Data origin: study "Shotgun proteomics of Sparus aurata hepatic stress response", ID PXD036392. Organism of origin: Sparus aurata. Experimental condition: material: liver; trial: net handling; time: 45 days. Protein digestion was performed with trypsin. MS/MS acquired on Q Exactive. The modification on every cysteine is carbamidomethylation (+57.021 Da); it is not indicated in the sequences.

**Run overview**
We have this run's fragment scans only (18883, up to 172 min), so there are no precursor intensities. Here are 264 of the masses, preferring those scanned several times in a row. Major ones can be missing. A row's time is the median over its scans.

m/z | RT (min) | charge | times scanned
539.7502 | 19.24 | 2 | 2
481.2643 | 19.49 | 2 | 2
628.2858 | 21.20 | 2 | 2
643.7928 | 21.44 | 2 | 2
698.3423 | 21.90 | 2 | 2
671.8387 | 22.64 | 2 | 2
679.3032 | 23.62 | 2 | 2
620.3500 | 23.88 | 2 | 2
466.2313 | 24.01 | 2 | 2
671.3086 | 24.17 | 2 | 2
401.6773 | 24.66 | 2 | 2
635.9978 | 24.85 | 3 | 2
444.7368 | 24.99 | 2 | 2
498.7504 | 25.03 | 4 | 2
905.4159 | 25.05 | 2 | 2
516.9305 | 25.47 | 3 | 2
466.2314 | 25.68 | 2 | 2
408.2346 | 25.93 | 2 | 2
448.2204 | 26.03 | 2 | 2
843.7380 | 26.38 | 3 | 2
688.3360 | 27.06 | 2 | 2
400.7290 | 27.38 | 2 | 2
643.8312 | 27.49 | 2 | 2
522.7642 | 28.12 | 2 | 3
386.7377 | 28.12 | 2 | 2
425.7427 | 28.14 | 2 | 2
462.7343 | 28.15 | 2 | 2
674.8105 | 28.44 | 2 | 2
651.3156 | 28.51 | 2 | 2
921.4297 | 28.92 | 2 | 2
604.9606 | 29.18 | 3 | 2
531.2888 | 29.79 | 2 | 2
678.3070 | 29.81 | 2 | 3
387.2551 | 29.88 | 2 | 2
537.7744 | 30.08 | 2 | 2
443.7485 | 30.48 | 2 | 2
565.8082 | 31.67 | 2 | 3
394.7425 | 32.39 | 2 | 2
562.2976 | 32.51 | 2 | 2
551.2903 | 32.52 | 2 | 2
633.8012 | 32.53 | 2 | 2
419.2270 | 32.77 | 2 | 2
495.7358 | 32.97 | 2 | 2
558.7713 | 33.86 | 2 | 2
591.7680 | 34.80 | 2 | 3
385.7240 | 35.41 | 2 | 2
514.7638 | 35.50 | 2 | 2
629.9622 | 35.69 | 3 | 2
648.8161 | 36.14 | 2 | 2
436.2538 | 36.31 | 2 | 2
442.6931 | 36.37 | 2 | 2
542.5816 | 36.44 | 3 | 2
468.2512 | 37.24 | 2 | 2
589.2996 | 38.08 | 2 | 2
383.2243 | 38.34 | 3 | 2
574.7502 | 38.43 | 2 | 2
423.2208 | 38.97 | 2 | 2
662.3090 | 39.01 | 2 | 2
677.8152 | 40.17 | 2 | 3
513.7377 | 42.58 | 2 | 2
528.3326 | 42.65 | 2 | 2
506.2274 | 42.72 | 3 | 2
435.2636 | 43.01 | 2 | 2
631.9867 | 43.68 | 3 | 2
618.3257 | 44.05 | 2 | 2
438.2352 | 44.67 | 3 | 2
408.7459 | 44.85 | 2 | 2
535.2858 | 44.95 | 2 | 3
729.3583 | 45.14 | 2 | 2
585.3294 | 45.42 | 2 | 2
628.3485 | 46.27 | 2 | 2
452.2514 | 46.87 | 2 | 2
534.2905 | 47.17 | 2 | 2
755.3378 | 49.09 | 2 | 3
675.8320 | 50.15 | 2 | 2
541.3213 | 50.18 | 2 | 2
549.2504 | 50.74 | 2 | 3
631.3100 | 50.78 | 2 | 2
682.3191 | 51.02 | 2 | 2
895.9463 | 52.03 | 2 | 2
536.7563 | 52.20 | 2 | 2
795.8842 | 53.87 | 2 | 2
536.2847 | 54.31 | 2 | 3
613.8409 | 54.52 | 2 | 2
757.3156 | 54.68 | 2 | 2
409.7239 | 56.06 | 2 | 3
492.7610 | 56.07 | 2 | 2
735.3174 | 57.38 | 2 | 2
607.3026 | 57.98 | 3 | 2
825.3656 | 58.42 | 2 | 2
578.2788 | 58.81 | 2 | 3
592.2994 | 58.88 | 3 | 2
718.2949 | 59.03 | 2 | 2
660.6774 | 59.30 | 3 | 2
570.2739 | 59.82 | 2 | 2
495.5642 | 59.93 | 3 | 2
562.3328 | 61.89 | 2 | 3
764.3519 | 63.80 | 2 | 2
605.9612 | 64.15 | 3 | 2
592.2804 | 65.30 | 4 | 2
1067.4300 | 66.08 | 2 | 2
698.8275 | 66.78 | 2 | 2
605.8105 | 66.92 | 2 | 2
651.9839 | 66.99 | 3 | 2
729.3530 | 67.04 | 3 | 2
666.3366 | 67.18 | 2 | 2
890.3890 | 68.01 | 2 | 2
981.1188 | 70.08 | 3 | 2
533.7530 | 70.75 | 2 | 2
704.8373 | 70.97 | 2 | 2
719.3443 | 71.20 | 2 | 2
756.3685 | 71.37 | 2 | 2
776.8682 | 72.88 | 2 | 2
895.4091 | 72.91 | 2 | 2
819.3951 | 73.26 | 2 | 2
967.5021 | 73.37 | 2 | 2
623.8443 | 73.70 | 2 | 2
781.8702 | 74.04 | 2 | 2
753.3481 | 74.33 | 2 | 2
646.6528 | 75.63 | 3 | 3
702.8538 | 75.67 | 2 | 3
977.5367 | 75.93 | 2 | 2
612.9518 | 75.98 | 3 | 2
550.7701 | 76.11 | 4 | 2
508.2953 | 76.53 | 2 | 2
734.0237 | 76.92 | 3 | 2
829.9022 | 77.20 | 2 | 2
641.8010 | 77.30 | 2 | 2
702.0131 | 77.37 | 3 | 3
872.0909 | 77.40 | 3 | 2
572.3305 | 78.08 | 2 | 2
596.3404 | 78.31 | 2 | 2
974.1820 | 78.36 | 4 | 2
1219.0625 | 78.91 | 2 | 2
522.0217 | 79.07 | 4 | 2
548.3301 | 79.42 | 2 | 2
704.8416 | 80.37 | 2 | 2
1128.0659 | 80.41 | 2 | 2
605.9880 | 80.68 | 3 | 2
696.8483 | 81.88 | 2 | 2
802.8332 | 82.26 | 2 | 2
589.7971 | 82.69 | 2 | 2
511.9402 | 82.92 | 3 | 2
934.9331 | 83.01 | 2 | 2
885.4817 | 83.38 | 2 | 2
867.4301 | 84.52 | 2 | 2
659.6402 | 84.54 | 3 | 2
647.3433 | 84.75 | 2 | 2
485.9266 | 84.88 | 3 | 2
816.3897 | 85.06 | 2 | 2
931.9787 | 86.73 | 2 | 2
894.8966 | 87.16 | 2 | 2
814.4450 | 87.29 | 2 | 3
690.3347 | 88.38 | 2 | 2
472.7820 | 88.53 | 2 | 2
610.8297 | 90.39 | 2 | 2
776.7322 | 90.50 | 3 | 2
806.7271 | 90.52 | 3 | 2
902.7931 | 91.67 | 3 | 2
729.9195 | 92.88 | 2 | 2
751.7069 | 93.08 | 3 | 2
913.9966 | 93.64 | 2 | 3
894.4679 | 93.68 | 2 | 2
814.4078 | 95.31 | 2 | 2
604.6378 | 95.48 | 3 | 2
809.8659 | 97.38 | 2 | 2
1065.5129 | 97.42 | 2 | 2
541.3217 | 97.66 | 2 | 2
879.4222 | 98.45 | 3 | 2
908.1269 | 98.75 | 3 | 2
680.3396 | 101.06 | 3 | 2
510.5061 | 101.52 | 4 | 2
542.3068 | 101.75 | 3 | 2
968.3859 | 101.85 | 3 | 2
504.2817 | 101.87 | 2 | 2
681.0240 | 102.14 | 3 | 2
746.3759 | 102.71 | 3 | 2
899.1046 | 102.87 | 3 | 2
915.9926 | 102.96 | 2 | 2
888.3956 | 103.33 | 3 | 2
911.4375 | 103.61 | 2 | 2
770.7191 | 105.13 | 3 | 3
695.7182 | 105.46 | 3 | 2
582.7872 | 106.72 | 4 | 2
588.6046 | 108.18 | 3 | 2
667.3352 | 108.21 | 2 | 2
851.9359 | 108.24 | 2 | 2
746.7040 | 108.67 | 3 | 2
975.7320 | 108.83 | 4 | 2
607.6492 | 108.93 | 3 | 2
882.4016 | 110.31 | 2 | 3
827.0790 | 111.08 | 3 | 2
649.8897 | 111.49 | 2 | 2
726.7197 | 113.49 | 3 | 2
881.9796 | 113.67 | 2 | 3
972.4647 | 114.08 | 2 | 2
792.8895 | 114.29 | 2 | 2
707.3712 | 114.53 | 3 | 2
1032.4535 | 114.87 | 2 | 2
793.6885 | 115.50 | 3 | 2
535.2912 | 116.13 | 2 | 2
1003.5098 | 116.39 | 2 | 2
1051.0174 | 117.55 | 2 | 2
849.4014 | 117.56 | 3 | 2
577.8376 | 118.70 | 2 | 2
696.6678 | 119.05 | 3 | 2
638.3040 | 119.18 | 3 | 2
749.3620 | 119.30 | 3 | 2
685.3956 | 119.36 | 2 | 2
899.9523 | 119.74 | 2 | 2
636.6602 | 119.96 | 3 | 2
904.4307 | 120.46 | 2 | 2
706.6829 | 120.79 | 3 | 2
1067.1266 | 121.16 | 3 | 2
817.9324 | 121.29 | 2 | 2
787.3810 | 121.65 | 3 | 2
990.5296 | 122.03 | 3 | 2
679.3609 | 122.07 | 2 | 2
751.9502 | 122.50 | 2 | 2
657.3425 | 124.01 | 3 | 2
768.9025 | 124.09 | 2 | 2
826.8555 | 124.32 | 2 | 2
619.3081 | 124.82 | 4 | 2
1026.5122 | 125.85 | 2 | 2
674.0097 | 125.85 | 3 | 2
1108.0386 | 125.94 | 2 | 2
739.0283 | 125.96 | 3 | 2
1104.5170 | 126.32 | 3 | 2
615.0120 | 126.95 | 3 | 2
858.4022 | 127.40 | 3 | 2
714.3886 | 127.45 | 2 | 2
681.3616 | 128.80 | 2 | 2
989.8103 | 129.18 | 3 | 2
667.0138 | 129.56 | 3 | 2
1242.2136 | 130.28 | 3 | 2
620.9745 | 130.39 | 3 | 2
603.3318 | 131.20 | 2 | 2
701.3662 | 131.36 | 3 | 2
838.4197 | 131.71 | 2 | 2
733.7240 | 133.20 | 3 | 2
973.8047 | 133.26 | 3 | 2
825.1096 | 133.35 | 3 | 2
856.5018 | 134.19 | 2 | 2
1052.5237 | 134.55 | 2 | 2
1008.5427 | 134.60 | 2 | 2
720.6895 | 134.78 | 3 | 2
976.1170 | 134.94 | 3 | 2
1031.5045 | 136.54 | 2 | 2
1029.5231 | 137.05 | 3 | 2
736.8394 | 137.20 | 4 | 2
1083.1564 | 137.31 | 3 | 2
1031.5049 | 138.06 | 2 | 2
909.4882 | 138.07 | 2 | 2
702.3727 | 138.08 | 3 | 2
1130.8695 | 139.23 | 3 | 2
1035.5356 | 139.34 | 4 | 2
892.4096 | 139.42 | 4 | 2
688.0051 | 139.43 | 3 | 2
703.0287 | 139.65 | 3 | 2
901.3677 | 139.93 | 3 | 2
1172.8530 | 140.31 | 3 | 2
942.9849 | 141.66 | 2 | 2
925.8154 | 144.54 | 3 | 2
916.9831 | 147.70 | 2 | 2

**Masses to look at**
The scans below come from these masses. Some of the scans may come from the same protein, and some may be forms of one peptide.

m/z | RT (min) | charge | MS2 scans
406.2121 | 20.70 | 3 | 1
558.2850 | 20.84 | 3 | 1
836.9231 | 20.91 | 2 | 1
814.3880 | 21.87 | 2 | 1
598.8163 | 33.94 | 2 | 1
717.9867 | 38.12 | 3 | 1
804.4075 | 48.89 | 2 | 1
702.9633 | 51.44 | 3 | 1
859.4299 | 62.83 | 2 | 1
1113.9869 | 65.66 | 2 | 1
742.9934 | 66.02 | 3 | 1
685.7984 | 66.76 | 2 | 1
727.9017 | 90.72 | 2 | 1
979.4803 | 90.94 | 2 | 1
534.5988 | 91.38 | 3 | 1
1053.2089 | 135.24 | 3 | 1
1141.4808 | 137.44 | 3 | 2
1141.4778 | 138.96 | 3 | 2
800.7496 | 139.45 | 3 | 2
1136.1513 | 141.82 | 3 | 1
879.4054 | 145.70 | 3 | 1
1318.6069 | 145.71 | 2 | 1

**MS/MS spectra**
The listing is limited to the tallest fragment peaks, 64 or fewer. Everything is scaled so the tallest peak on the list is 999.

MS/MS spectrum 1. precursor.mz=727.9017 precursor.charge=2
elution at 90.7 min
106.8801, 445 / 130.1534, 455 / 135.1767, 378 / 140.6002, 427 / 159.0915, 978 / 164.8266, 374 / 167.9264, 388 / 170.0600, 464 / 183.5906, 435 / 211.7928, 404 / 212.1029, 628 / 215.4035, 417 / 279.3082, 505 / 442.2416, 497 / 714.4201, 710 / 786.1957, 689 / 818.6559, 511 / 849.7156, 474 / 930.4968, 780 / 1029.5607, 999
Peaks accounted for:
714.4201	y7
930.4968	y9
1029.5607	y10
212.1029	b3
Rank 1: GGPLTVTDANLALGR
Estimated probability: 0.90
Could also be: none in contention

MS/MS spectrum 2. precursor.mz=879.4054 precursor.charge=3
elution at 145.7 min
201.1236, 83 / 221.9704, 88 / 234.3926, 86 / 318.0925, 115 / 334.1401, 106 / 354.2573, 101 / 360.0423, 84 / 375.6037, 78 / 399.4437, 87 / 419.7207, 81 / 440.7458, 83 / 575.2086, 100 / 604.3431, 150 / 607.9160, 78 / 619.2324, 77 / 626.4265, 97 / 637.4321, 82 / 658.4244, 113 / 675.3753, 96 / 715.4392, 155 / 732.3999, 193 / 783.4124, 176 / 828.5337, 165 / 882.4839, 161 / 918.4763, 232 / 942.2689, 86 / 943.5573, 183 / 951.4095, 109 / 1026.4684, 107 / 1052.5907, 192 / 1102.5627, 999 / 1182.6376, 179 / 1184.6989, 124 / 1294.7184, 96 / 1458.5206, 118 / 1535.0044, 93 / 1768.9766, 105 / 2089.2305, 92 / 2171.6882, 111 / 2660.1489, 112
Peaks accounted for:
604.3431	y6
675.3753	y7
732.3999	y8
918.4763	y9
1102.5627	y11
318.0925	b3
575.2086	b5
Rank 1: SDDWAPDFGPAEFVPSWGATVTGAR
Estimated probability: 0.90
Could also be: none in contention

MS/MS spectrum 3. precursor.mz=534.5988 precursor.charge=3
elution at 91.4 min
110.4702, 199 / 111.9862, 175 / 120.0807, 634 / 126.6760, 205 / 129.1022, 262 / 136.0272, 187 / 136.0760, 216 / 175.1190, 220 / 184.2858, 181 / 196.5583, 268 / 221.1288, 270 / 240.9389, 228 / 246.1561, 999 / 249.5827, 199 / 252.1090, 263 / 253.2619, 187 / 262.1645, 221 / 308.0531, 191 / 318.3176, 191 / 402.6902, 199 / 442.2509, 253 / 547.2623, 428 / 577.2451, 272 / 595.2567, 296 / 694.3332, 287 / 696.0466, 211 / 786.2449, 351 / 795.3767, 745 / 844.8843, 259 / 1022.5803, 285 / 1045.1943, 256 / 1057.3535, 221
Peaks accounted for:
175.1190	y1
246.1561	y2
547.2623	y4
694.3332	y5
795.3767	y6
252.1090	b3
595.2567	b8
577.2451	b8-H2O
120.0807	F immonium
Rank 1: GHGAGGASIVTFWDAR
Estimated probability: 0.90
Could also be: none in contention

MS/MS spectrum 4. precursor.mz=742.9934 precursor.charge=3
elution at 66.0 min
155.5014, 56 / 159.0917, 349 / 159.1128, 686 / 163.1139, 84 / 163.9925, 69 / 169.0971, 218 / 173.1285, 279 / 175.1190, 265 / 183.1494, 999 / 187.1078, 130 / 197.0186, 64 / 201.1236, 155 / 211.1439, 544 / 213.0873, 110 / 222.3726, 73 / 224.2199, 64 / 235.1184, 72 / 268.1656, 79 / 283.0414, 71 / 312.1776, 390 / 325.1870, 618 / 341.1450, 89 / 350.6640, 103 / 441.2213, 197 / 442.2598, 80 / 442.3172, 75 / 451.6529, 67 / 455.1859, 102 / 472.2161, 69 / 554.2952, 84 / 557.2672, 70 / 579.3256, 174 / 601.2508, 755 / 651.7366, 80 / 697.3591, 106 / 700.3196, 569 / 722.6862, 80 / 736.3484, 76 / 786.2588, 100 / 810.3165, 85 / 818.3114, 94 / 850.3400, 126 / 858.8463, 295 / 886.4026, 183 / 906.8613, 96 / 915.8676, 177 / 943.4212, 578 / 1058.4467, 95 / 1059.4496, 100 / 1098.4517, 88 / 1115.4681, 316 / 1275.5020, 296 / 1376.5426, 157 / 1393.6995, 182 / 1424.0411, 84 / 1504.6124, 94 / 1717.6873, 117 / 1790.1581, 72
Peaks accounted for:
175.1190	y1
312.1776	y2
441.2213	y3
601.2508	y4
700.3196	y5
350.6640	y5 2+
886.4026	y6
943.4212	y7
472.2161	y7 2+
1058.4467	y8
1115.4681	y9
1275.5020	y10
1376.5426	y11
1504.6124	y12
810.3165	y13 2+
858.8463	y14 2+
915.8676	y15 2+
187.1078	b2
1098.4517	y9-NH3
850.3400	y14-NH3 2+
906.8613	y15-H2O 2+
169.0971	b2-H2O
159.1128	a2
183.1494	internal-PI-CO
211.1439	internal-PI
213.0873	internal-PD
325.1870	internal-PIN
341.1450	internal-PDQ
455.1859	internal-NPDQ
159.0917	W immonium
1059.4496	y8 iso1
Rank 1: SVPINPDQTCGDGWVCEHR
Estimated probability: 0.99
Could also be: none in contention

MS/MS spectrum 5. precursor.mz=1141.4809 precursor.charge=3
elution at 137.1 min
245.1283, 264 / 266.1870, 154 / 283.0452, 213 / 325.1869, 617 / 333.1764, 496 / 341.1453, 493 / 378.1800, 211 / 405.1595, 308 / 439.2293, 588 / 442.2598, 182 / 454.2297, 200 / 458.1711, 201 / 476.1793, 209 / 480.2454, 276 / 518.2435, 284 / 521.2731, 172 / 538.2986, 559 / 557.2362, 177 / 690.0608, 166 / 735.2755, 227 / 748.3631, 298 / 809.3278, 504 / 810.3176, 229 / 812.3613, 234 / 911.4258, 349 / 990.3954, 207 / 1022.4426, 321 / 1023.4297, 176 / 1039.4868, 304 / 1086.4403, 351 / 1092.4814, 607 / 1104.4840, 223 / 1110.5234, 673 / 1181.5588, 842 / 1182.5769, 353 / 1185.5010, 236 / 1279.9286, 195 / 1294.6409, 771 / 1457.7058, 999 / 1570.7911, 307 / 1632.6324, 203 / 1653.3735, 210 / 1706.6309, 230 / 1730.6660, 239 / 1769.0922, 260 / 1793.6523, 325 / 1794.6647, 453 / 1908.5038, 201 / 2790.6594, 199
Peaks accounted for:
333.1764	y3
480.2454	y4
812.3613	y7
1086.4403	y9
1185.5010	y10
1706.6309	y14
1793.6523	y15
476.1793	b5
735.2755	b7
1092.4814	b10
748.3631	y7-CH4SO
458.1711	b5-H2O
557.2362	b6-H2O
325.1869	internal-PVQ
405.1595	internal-CPF
439.2293	internal-PVQN
518.2435	internal-CPFI
538.2986	internal-PVQNV
1794.6647	y15 iso1
Rank 1: TGAMDVCPFIPVQNVSMDDCVNCANM(+15.99)FGEK
Estimated probability: 0.90
Could also be: none in contention

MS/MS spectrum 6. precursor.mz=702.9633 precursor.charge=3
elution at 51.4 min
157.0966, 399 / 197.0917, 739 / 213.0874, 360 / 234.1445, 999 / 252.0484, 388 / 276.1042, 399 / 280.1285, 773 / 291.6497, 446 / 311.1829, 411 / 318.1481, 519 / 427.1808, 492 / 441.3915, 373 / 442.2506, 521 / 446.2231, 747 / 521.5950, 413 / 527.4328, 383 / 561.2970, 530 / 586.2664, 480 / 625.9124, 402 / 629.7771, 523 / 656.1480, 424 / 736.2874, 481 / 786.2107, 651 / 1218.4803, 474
Peaks accounted for:
234.1445	y2
446.2231	y4
586.2664	y11 2+
629.7771	y12 2+
197.0917	b2-H2O
427.1808	b4-H2O
Rank 1: (+42.01)-ATTEMESGSSDHGTLDPDSK
Estimated probability: 0.60
Could also be: none in contention

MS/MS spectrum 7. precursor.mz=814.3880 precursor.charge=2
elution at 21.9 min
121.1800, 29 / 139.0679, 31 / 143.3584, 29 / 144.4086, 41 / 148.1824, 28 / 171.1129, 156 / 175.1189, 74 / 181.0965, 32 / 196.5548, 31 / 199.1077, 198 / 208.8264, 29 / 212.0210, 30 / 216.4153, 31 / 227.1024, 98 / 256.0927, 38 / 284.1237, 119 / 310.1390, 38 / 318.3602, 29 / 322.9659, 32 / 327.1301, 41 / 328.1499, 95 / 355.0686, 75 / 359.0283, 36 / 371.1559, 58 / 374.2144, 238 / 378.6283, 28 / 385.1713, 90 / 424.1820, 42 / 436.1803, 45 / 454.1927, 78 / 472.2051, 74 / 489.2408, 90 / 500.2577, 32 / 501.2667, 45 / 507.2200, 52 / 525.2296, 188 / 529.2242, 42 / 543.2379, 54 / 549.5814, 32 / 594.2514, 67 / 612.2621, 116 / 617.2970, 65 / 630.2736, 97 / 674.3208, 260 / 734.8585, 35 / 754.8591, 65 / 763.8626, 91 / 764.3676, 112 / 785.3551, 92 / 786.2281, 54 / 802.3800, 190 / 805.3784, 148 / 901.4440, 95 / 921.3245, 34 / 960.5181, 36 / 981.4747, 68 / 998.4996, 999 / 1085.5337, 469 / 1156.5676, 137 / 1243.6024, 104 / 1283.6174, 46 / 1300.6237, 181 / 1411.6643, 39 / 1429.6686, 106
Peaks accounted for:
175.1189	y1
374.2144	y4
489.2408	y5
617.2970	y6
674.3208	y7
802.3800	y8
901.4440	y9
998.4996	y10
1085.5337	y11
1156.5676	y12
1243.6024	y13
1300.6237	y14
1429.6686	y15
763.8626	y16 2+
199.1077	b2
328.1499	b3
385.1713	b4
472.2051	b5
543.2379	b6
630.2736	b7
785.3551	y8-NH3
981.4747	y10-NH3
1411.6643	y15-H2O
754.8591	y16-H2O 2+
181.0965	b2-H2O
310.1390	b3-H2O
454.1927	b5-H2O
525.2296	b6-H2O
612.2621	b7-H2O
171.1129	a2
805.3784	p-H2O 2+
227.1024	internal-PE
284.1237	internal-PEG
371.1559	internal-PEGS
529.2242	internal-PEGSAS
764.3676	y16 2+ iso1
Rank 1: TPEGSASPVQGQDGAAR
Estimated probability: 0.99
Could also be: none in contention

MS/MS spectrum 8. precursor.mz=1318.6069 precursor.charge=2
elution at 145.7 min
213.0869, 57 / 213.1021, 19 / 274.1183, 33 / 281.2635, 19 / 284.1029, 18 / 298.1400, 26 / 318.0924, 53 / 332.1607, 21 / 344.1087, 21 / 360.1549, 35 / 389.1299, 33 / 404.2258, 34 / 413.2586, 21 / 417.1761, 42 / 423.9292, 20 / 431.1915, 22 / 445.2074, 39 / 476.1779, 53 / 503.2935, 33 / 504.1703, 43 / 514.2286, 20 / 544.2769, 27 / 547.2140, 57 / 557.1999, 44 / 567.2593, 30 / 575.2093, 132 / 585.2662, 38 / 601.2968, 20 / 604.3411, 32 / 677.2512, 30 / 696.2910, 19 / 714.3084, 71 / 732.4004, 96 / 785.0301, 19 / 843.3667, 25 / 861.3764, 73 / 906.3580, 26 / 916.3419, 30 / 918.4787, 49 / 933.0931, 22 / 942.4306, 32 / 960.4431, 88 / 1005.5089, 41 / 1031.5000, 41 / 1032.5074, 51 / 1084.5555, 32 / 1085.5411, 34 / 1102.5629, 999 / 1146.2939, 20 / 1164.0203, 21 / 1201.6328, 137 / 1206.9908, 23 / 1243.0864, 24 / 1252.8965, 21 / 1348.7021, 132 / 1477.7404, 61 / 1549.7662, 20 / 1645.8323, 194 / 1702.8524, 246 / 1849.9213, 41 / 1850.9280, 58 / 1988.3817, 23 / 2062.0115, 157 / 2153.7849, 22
Same neutral mass as scan 2, in a different charge state and at about the same time. Recurring here: that scan's b3, b5, y6, y8, y9 and y11.
Peaks accounted for:
404.2258	y4
503.2935	y5
604.3411	y6
732.4004	y8
918.4787	y9
1005.5089	y10
1102.5629	y11
1201.6328	y12
1348.7021	y13
1477.7404	y14
1645.8323	y16
1702.8524	y17
1849.9213	y18
2062.0115	y20
1031.5000	y20 2+
318.0924	b3
504.1703	b4
575.2093	b5
1084.5555	y11-H2O
1085.5411	y11-NH3
557.1999	b5-H2O
916.3419	b8-H2O
476.1779	a4
547.2140	a5
213.0869	internal-PD
274.1183	internal-SW
298.1400	internal-PAE
360.1549	internal-PDF
417.1761	internal-PDFG
431.1915	internal-APDF
445.2074	internal-PAEF
514.2286	internal-PDFGP
544.2769	internal-PAEFV
585.2662	internal-PDFGPA
1850.9280	y18 iso1
Rank 1: SDDWAPDFGPAEFVPSWGATVTGAR
Estimated probability: 0.99
Could also be: none in contention

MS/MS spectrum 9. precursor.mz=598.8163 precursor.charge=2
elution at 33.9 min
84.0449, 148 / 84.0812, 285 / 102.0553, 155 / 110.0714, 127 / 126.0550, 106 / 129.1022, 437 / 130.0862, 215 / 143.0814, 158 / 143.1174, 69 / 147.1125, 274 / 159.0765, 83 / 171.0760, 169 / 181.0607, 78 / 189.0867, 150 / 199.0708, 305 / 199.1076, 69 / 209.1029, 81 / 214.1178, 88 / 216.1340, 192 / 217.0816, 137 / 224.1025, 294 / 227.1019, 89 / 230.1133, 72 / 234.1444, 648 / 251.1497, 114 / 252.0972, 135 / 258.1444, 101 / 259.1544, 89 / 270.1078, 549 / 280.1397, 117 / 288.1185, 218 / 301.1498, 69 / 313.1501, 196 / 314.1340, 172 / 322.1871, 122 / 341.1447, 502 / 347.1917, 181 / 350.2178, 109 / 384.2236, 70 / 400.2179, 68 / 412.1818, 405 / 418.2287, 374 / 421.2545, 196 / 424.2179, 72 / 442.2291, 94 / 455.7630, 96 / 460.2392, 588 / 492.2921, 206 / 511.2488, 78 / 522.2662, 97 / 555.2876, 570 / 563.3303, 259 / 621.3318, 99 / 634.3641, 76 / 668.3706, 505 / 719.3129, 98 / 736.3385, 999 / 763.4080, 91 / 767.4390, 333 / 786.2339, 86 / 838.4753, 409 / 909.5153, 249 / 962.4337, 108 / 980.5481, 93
Peaks accounted for:
147.1125	y1
347.1917	y3
418.2287	y4
555.2876	y5
668.3706	y6
767.4390	y7
384.2236	y7 2+
838.4753	y8
909.5153	y9
980.5481	y10
217.0816	b2
288.1185	b3
129.1022	y1-H2O
130.0862	y1-NH3
258.1444	y2-H2O
400.2179	y4-H2O
199.0708	b2-H2O
270.1078	b3-H2O
341.1447	b4-H2O
412.1818	b5-H2O
511.2488	b6-H2O
102.0553	a1
189.0867	a2
143.0814	internal-AA
159.0765	internal-SA
209.1029	internal-HA
214.1178	internal-AAA
230.1133	internal-SAA
251.1497	internal-LH
280.1397	internal-HAA
301.1498	internal-SAAA
322.1871	internal-LHA
350.2178	internal-VLH
421.2545	internal-AVLH
84.0449	E-H2O immonium
84.0812	K-NH3 immonium
110.0714	H immonium
Rank 1: ESAAAVLHAAEK
Estimated probability: 0.99
Could also be: none in contention

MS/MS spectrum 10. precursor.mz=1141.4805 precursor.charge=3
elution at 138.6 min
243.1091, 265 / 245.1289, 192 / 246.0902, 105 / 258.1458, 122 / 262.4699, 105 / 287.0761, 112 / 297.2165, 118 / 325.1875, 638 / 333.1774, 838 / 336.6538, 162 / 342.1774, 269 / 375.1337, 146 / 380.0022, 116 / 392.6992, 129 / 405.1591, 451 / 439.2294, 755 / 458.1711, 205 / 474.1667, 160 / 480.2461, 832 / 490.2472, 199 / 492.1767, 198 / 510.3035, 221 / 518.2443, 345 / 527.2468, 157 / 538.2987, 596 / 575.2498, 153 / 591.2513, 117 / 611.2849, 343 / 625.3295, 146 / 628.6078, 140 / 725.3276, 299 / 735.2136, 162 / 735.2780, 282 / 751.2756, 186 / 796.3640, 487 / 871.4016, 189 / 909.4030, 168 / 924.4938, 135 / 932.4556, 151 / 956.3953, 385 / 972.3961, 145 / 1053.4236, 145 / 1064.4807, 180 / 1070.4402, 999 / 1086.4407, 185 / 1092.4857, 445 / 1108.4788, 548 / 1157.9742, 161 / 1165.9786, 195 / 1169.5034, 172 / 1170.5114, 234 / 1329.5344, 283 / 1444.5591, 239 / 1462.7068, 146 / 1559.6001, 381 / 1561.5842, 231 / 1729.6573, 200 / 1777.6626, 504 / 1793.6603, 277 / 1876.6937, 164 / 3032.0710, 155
Peaks accounted for:
333.1774	y3
480.2461	y4
611.2849	y5
725.3276	y6
796.3640	y7
956.3953	y8
1070.4402	y9
1169.5034	y10
1329.5344	y11
1444.5591	y12
1559.6001	y13
1777.6626	y15
1157.9742	y20 2+
492.1767	b5
591.2513	b6
751.2756	b7
1108.4788	b10
258.1458	y2-H2O
1053.4236	y9-NH3
474.1667	b5-H2O
527.2468	b6-CH4SO
243.1091	internal-QN
245.1289	internal-PF
246.0902	internal-NM
325.1875	internal-PVQ
342.1774	internal-VQN
375.1337	internal-DVC
405.1591	internal-CPF
439.2294	internal-PVQN
518.2443	internal-CPFI
538.2987	internal-PVQNV
625.3295	internal-PVQNVS
1170.5114	y10 iso1
Rank 1: TGAM(+15.99)DVCPFIPVQNVSMDDCVNCANMFGEK
Estimated probability: 0.95
Could also be: none in contention

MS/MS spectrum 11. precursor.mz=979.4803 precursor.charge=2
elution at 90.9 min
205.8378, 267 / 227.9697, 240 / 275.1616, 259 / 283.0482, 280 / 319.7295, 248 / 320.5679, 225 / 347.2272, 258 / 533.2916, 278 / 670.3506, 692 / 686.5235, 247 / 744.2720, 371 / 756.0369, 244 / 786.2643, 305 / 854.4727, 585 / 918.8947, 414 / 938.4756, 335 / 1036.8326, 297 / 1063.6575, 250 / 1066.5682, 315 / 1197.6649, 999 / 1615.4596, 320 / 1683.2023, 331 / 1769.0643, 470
Peaks accounted for:
347.2272	y3
533.2916	y5
670.3506	y6
854.4727	y8
1197.6649	y11
744.2720	b7-NH3
Rank 1: ISNSDEDPFVAIHADSKL
Estimated probability: 0.90
Could also be: none in contention

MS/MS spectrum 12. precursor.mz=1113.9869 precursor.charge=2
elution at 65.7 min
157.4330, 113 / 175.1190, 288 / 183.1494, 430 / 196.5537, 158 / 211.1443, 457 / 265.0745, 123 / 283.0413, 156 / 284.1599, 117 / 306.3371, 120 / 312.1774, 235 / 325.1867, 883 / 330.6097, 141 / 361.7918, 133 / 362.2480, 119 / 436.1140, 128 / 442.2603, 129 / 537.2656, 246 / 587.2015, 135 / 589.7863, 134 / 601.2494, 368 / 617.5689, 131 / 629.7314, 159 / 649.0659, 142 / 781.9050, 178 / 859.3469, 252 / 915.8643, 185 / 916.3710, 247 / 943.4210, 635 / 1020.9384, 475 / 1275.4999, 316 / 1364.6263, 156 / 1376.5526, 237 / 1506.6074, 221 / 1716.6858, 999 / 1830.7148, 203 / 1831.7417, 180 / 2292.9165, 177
Same neutral mass as scan 4, at another charge and at about the same time. Recurring here: scan 4's y1, y2, y4, y7, y10, y11 and y15 2+.
Peaks accounted for:
175.1190	y1
312.1774	y2
601.2494	y4
943.4210	y7
1275.4999	y10
1376.5526	y11
1716.6858	y14
1830.7148	y15
915.8643	y15 2+
1020.9384	y17 2+
284.1599	b3
183.1494	internal-PI-CO
211.1443	internal-PI
325.1867	internal-PIN
537.2656	internal-PINPD
916.3710	y15 2+ iso1
Rank 1: SVPINPDQTCGDGWVCEHR
Estimated probability: 0.99
Could also be: none in contention

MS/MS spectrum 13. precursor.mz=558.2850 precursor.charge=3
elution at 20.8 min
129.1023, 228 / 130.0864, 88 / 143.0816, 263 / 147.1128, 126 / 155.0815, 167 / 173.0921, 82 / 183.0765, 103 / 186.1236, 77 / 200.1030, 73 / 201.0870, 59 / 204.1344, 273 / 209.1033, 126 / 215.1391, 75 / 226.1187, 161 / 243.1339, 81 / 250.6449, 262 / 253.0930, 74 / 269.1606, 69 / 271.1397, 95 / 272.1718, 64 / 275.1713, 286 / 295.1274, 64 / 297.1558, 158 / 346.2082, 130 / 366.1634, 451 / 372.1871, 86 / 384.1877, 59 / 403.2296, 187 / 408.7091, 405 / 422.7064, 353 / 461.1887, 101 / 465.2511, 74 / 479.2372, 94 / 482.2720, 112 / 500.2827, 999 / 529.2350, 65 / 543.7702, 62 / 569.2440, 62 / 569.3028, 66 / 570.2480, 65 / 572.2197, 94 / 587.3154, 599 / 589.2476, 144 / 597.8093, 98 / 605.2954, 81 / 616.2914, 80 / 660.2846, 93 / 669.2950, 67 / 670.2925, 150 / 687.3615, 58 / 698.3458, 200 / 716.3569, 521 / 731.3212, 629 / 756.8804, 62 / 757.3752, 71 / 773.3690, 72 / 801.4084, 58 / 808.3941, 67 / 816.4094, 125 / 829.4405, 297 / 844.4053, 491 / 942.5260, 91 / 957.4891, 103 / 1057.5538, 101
Peaks accounted for:
147.1128	y1
204.1344	y2
275.1713	y3
346.2082	y4
403.2296	y5
500.2827	y6
250.6449	y6 2+
587.3154	y7
716.3569	y8
829.4405	y9
942.5260	y10
1057.5538	y11
597.8093	y12 2+
801.4084	y16 2+
143.0816	b2
271.1397	b3
479.2372	b5
616.2914	b6
731.3212	b7
366.1634	b7 2+
844.4053	b8
422.7064	b8 2+
957.4891	b9
543.7702	b10 2+
129.1023	y1-H2O
130.0864	y1-NH3
186.1236	y2-H2O
569.3028	y7-H2O
698.3458	y8-H2O
756.8804	y15-H2O 2+
757.3752	y15-NH3 2+
816.4094	a8
155.0815	internal-PG
200.1030	internal-AQ
209.1033	internal-AH
215.1391	internal-IE-CO
226.1187	internal-PGA
243.1339	internal-IE
253.0930	internal-HD
297.1558	internal-PGAA
461.1887	internal-AHHD
Rank 1: AAQAHHDIIESPGAAGK
Estimated probability: 0.99
Could also be: none in contention

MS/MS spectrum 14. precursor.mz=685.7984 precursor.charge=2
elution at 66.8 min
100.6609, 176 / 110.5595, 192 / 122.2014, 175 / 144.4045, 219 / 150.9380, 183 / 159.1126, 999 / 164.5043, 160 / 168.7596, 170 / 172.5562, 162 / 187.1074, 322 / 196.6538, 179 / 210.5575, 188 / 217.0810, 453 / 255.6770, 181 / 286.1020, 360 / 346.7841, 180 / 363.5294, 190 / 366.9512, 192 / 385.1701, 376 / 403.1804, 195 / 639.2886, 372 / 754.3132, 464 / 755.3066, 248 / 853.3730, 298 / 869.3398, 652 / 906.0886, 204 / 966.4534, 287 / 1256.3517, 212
Peaks accounted for:
639.2886	y5
754.3132	y6
869.3398	y7
187.1074	b2
403.1804	b4
385.1701	b4-H2O
159.1126	a2
217.0810	internal-DT
Rank 1: SVDTVDDGFMER
Estimated probability: 0.90
Could also be: none in contention

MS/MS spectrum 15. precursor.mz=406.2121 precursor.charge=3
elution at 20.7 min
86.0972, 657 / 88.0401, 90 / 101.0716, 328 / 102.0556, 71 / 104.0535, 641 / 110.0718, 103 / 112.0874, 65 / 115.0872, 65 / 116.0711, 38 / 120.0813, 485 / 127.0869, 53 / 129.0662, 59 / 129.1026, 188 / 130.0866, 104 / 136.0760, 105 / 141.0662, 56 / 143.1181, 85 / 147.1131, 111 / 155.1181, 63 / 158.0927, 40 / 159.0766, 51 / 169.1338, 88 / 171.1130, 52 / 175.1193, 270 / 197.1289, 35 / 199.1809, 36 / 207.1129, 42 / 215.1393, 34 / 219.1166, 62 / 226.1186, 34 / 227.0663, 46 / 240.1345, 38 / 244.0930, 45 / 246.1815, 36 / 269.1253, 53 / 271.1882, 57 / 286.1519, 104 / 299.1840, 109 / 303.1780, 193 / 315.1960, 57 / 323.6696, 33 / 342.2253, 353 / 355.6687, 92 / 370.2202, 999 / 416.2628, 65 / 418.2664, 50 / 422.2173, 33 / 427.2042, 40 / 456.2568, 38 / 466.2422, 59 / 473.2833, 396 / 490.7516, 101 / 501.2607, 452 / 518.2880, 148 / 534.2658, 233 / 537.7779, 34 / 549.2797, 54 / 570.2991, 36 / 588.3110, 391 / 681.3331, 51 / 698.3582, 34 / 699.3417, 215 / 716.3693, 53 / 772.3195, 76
Peaks accounted for:
175.1193	y1
303.1780	y2
416.2628	y3
473.2833	y4
588.3110	y5
716.3693	y6
299.1840	b3
370.2202	b4
501.2607	b5
158.0927	y1-NH3
286.1519	y2-NH3
456.2568	y4-NH3
570.2991	y5-H2O
698.3582	y6-H2O
699.3417	y6-NH3
271.1882	a3
342.2253	a4
143.1181	internal-GL-CO
171.1130	internal-GL
244.0930	internal-QD
86.0972	L/I immonium
88.0401	D immonium
101.0716	Q immonium
104.0535	M immonium
112.0874	R-NH3 immonium
Rank 1: RAAAMQDGLQR
Estimated probability: 0.99
Could also be: none in contention

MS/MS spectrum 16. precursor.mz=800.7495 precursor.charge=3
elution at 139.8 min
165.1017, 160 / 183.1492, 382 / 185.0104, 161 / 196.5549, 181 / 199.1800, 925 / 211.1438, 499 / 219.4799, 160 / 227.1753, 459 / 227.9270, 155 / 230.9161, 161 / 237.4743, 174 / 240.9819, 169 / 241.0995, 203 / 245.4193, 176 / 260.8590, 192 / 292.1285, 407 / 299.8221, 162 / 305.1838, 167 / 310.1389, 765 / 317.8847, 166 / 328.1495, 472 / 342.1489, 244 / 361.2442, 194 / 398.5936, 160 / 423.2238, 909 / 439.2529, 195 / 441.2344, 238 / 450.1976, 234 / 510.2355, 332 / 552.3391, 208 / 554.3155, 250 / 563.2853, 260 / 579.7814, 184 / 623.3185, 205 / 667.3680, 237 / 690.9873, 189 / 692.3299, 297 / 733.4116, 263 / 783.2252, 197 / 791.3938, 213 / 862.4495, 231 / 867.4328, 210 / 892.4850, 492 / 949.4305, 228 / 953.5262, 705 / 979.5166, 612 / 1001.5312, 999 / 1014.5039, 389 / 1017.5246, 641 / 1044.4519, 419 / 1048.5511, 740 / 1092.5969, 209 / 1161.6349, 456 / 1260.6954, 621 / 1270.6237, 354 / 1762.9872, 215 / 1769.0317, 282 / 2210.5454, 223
Peaks accounted for:
450.1976	y4
563.2853	y5
692.3299	y6
791.3938	y7
1001.5312	y9
227.1753	b2
623.3185	b6
579.7814	b10 2+
199.1800	a2
Rank 1: LLSDGHLM(+15.99)FQQIPLVEIDGMK
Estimated probability: 0.55
Could also be: LLSDGHLMFQQIP(+15.99)LVEIDGMK (confidence 0.30)
The site of the modification is ambiguous.

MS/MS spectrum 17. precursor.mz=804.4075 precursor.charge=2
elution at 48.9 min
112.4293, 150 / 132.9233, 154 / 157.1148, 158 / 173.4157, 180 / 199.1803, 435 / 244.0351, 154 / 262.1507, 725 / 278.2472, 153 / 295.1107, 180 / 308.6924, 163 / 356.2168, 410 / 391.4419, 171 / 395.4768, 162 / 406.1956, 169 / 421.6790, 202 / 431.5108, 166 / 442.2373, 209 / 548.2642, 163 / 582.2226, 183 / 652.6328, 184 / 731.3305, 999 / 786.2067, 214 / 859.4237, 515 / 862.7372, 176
Peaks accounted for:
262.1507	y2
731.3305	y6
859.4237	y7
356.2168	b3
199.1803	a2
295.1107	internal-YM
406.1956	internal-IEY
Rank 1: IIEYMVKPQEDSR
Estimated probability: 0.90
Could also be: none in contention

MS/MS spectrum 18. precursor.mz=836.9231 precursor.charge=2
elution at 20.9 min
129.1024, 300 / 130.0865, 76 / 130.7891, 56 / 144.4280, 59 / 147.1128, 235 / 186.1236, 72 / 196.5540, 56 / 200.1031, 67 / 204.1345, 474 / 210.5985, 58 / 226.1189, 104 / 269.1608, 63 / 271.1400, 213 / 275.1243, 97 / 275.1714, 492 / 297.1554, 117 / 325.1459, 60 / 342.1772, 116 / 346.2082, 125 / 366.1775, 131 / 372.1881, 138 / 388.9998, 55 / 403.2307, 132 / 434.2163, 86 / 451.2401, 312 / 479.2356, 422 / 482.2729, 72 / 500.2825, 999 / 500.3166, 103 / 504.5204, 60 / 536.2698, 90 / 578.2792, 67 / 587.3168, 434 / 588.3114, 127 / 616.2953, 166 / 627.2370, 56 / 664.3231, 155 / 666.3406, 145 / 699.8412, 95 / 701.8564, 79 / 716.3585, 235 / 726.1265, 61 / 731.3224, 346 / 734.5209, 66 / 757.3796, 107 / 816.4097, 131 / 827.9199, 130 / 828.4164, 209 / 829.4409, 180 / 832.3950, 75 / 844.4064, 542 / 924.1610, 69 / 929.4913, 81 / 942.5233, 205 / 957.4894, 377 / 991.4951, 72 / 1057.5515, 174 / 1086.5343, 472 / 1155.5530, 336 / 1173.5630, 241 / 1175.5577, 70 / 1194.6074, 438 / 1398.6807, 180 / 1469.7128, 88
The same neutral mass as scan 13, in a different charge state and at about the same time. The peaks in common include that scan's y4, y5, y6, y7, y8, y9, y10 and y11.
Peaks accounted for:
147.1128	y1
204.1345	y2
275.1714	y3
346.2082	y4
403.2307	y5
500.2825	y6
587.3168	y7
716.3585	y8
829.4409	y9
942.5233	y10
1057.5515	y11
1194.6074	y12
666.3406	y13 2+
701.8564	y14 2+
271.1400	b3
342.1772	b4
479.2356	b5
616.2953	b6
731.3224	b7
844.4064	b8
957.4894	b9
1086.5343	b10
1173.5630	b11
664.3231	b13 2+
1398.6807	b14
699.8412	b14 2+
1469.7128	b15
129.1024	y1-H2O
130.0865	y1-NH3
186.1236	y2-H2O
757.3796	y15-NH3 2+
1155.5530	b11-H2O
578.2792	b11-H2O 2+
451.2401	a5
816.4097	a8
929.4913	a9
827.9199	p-H2O 2+
828.4164	p-NH3 2+
200.1031	internal-AQ
226.1189	internal-PGA
275.1243	internal-HH
297.1554	internal-PGAA
366.1775	internal-HDI
Rank 1: AAQAHHDIIESPGAAGK
Estimated probability: 0.99
Could also be: none in contention

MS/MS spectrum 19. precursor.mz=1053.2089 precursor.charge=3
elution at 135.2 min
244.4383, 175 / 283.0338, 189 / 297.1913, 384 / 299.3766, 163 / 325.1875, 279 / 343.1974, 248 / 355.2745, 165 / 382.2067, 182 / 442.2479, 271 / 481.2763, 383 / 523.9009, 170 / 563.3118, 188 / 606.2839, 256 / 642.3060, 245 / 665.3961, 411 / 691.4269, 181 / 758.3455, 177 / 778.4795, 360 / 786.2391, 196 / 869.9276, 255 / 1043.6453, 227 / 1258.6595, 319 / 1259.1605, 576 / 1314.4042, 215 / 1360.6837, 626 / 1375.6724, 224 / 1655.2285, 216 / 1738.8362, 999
Peaks accounted for:
1375.6724	y13
1738.8362	y16
869.9276	y16 2+
1258.6595	y24 2+
642.3060	b7
325.1875	internal-PGGL
382.2067	internal-PGVQ
481.2763	internal-PGVQV
1259.1605	y24 2+ iso1
Rank 1: ESTPGGLPGVQVLALPHEGAVEIACNVESVK
Estimated probability: 0.60
Could also be: none in contention

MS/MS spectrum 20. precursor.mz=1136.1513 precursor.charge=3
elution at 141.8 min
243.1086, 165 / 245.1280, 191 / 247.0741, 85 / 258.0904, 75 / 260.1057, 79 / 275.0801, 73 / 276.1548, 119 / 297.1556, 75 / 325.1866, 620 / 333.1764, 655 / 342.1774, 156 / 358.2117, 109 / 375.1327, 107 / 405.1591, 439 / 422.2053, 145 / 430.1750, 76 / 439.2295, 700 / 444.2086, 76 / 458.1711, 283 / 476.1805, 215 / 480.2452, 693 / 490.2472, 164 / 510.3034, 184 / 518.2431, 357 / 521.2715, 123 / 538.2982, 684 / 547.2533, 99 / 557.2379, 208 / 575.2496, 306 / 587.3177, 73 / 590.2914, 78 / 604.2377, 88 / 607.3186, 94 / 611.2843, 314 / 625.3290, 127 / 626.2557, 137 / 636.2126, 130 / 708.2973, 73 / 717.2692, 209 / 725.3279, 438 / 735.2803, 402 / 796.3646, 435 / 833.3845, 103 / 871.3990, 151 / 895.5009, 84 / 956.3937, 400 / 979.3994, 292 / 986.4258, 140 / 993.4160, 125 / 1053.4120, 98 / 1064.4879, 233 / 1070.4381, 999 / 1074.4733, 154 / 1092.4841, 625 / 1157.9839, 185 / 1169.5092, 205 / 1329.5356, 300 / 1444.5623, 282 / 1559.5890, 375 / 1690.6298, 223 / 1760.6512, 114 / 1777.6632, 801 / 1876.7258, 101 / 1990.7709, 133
Relative to scan 10, the neutral mass is about 15.99 Da lighter. Recurring here: scan 10's y8, y9, y10, y11, y12, y13, y15 and y20 2+. Shifted by that mass: scan 10's b5 to 476.1805, b6 to 575.2496, b7 to 735.2803, b10 to 1092.4841.
Peaks accounted for:
276.1548	y2
333.1764	y3
480.2452	y4
611.2843	y5
725.3279	y6
796.3646	y7
956.3937	y8
1070.4381	y9
1169.5092	y10
1329.5356	y11
1444.5623	y12
1559.5890	y13
1690.6298	y14
1777.6632	y15
1876.7258	y16
1990.7709	y17
1157.9839	y20 2+
476.1805	b5
575.2496	b6
735.2803	b7
979.3994	b9
1092.4841	b10
708.2973	y6-NH3
1053.4120	y9-NH3
1760.6512	y15-NH3
458.1711	b5-H2O
557.2379	b6-H2O
717.2692	b7-H2O
1074.4733	b10-H2O
547.2533	a6
1064.4879	a10
243.1086	internal-QN
245.1280	internal-PF
247.0741	internal-MD
258.0904	internal-CP
260.1057	internal-VC
275.0801	internal-NC
325.1866	internal-PVQ
342.1774	internal-VQN
358.2117	internal-PFI
375.1327	internal-DVC
405.1591	internal-CPF
439.2295	internal-PVQN
518.2431	internal-CPFI
538.2982	internal-PVQNV
625.3290	internal-PVQNVS
Rank 1: TGAMDVCPFIPVQNVSMDDCVNCANMFGEK
Estimated probability: 0.99
Could also be: none in contention

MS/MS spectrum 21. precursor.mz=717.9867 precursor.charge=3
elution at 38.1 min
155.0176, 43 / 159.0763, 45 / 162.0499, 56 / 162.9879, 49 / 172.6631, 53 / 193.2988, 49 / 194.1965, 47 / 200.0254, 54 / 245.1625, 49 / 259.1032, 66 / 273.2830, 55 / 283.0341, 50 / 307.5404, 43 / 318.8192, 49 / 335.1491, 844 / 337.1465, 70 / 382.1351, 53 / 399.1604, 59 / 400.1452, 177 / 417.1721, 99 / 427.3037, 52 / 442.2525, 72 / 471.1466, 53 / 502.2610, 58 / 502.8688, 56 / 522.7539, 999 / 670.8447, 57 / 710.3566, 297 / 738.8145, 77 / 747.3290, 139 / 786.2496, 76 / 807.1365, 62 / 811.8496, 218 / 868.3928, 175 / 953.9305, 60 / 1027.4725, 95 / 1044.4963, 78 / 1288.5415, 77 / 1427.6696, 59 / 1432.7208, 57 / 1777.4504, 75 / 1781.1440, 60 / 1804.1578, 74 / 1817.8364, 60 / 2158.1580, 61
Peaks accounted for:
335.1491	y2
1044.4963	y8
522.7539	y8 2+
747.3290	y12 2+
811.8496	y13 2+
868.3928	y14 2+
953.9305	y16 2+
159.0763	b2
417.1721	b5
1027.4725	y8-NH3
738.8145	y12-NH3 2+
399.1604	b5-H2O
400.1452	b5-NH3
259.1032	internal-SGN
710.3566	internal-PNQVRD
Rank 1: TGSGNIENYGDPNQVRDCR
Estimated probability: 0.90
Could also be: none in contention

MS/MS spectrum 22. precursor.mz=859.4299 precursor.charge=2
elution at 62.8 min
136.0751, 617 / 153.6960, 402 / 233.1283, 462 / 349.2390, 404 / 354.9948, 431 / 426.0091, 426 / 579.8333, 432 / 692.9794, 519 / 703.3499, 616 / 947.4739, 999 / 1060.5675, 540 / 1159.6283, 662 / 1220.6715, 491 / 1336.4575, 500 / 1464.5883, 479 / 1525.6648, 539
Peaks accounted for:
703.3499	y5
947.4739	y7
1060.5675	y8
1159.6283	y9
136.0751	Y immonium
Rank 1: VSQEDVLMLHQQYK
Estimated probability: 0.90
Could also be: none in contention

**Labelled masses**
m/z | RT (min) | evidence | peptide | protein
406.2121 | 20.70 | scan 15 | RAAAMQDGLQR | FTCD
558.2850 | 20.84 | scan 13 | AAQAHHDIIESPGAAGK | CRYZ
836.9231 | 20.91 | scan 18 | AAQAHHDIIESPGAAGK | CRYZ
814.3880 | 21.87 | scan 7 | TPEGSASPVQGQDGAAR | TOMM70
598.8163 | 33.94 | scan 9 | ESAAAVLHAAEK | FTCD
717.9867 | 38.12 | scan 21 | TGSGNIENYGDPNQVRDCR | Alpha-amylase (A0A671YDE8)
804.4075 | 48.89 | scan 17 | IIEYMVKPQEDSR | FTCD
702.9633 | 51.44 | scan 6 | (+42.01)-ATTEMESGSSDHGTLDPDSK (uncertain) | DENR, if the peptide is right
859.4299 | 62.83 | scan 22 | VSQEDVLMLHQQYK | PSMB5
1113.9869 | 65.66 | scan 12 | SVPINPDQTCGDGWVCEHR | Alpha-amylase (A0A671YDE8)
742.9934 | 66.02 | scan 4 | SVPINPDQTCGDGWVCEHR | Alpha-amylase (A0A671YDE8)
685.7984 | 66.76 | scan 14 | SVDTVDDGFMER | AMPD2
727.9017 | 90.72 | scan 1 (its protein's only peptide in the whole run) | GGPLTVTDANLALGR | OPLAH (rests on one peptide)
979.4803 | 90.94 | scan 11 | ISNSDEDPFVAIHADSKL | Alpha-amylase (A0A671YDE8)
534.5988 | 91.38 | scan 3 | GHGAGGASIVTFWDAR | Alpha-amylase (A0A671YDE8)
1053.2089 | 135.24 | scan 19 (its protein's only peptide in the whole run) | ESTPGGLPGVQVLALPHEGAVEIACNVESVK (uncertain) | ftcdnl1, if the peptide is right (rests on one peptide)
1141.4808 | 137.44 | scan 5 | TGAMDVCPFIPVQNVSMDDCVNCANM(+15.99)FGEK | FTCD
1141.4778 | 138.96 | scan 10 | TGAM(+15.99)DVCPFIPVQNVSMDDCVNCANMFGEK | FTCD
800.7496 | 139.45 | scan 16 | LLSDGHLM(+15.99)FQQIPLVEIDGMK (site uncertain) | Glutathione S-transferase (A0A671YM61)
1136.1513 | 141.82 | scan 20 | TGAMDVCPFIPVQNVSMDDCVNCANMFGEK | FTCD
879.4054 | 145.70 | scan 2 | SDDWAPDFGPAEFVPSWGATVTGAR | FTCD
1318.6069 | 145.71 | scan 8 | SDDWAPDFGPAEFVPSWGATVTGAR | FTCD

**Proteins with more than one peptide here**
- Scans 2, 5, 8, 9, 10, 15, 17 and 20: 5 peptides of Formimidoyltransferase-cyclodeaminase (FTCD, A0A671YZ77). These scans cover residues 85-114, 155-179, 321-333, 435-445 and 526-537 of its 539 residues.
- Scans 3, 4, 11, 12 and 21: 4 peptides of Alpha-amylase (LOC115571918, A0A671YDE8). These scans cover residues 180-198, 341-356, 407-425 and 517-534 of its 534 residues.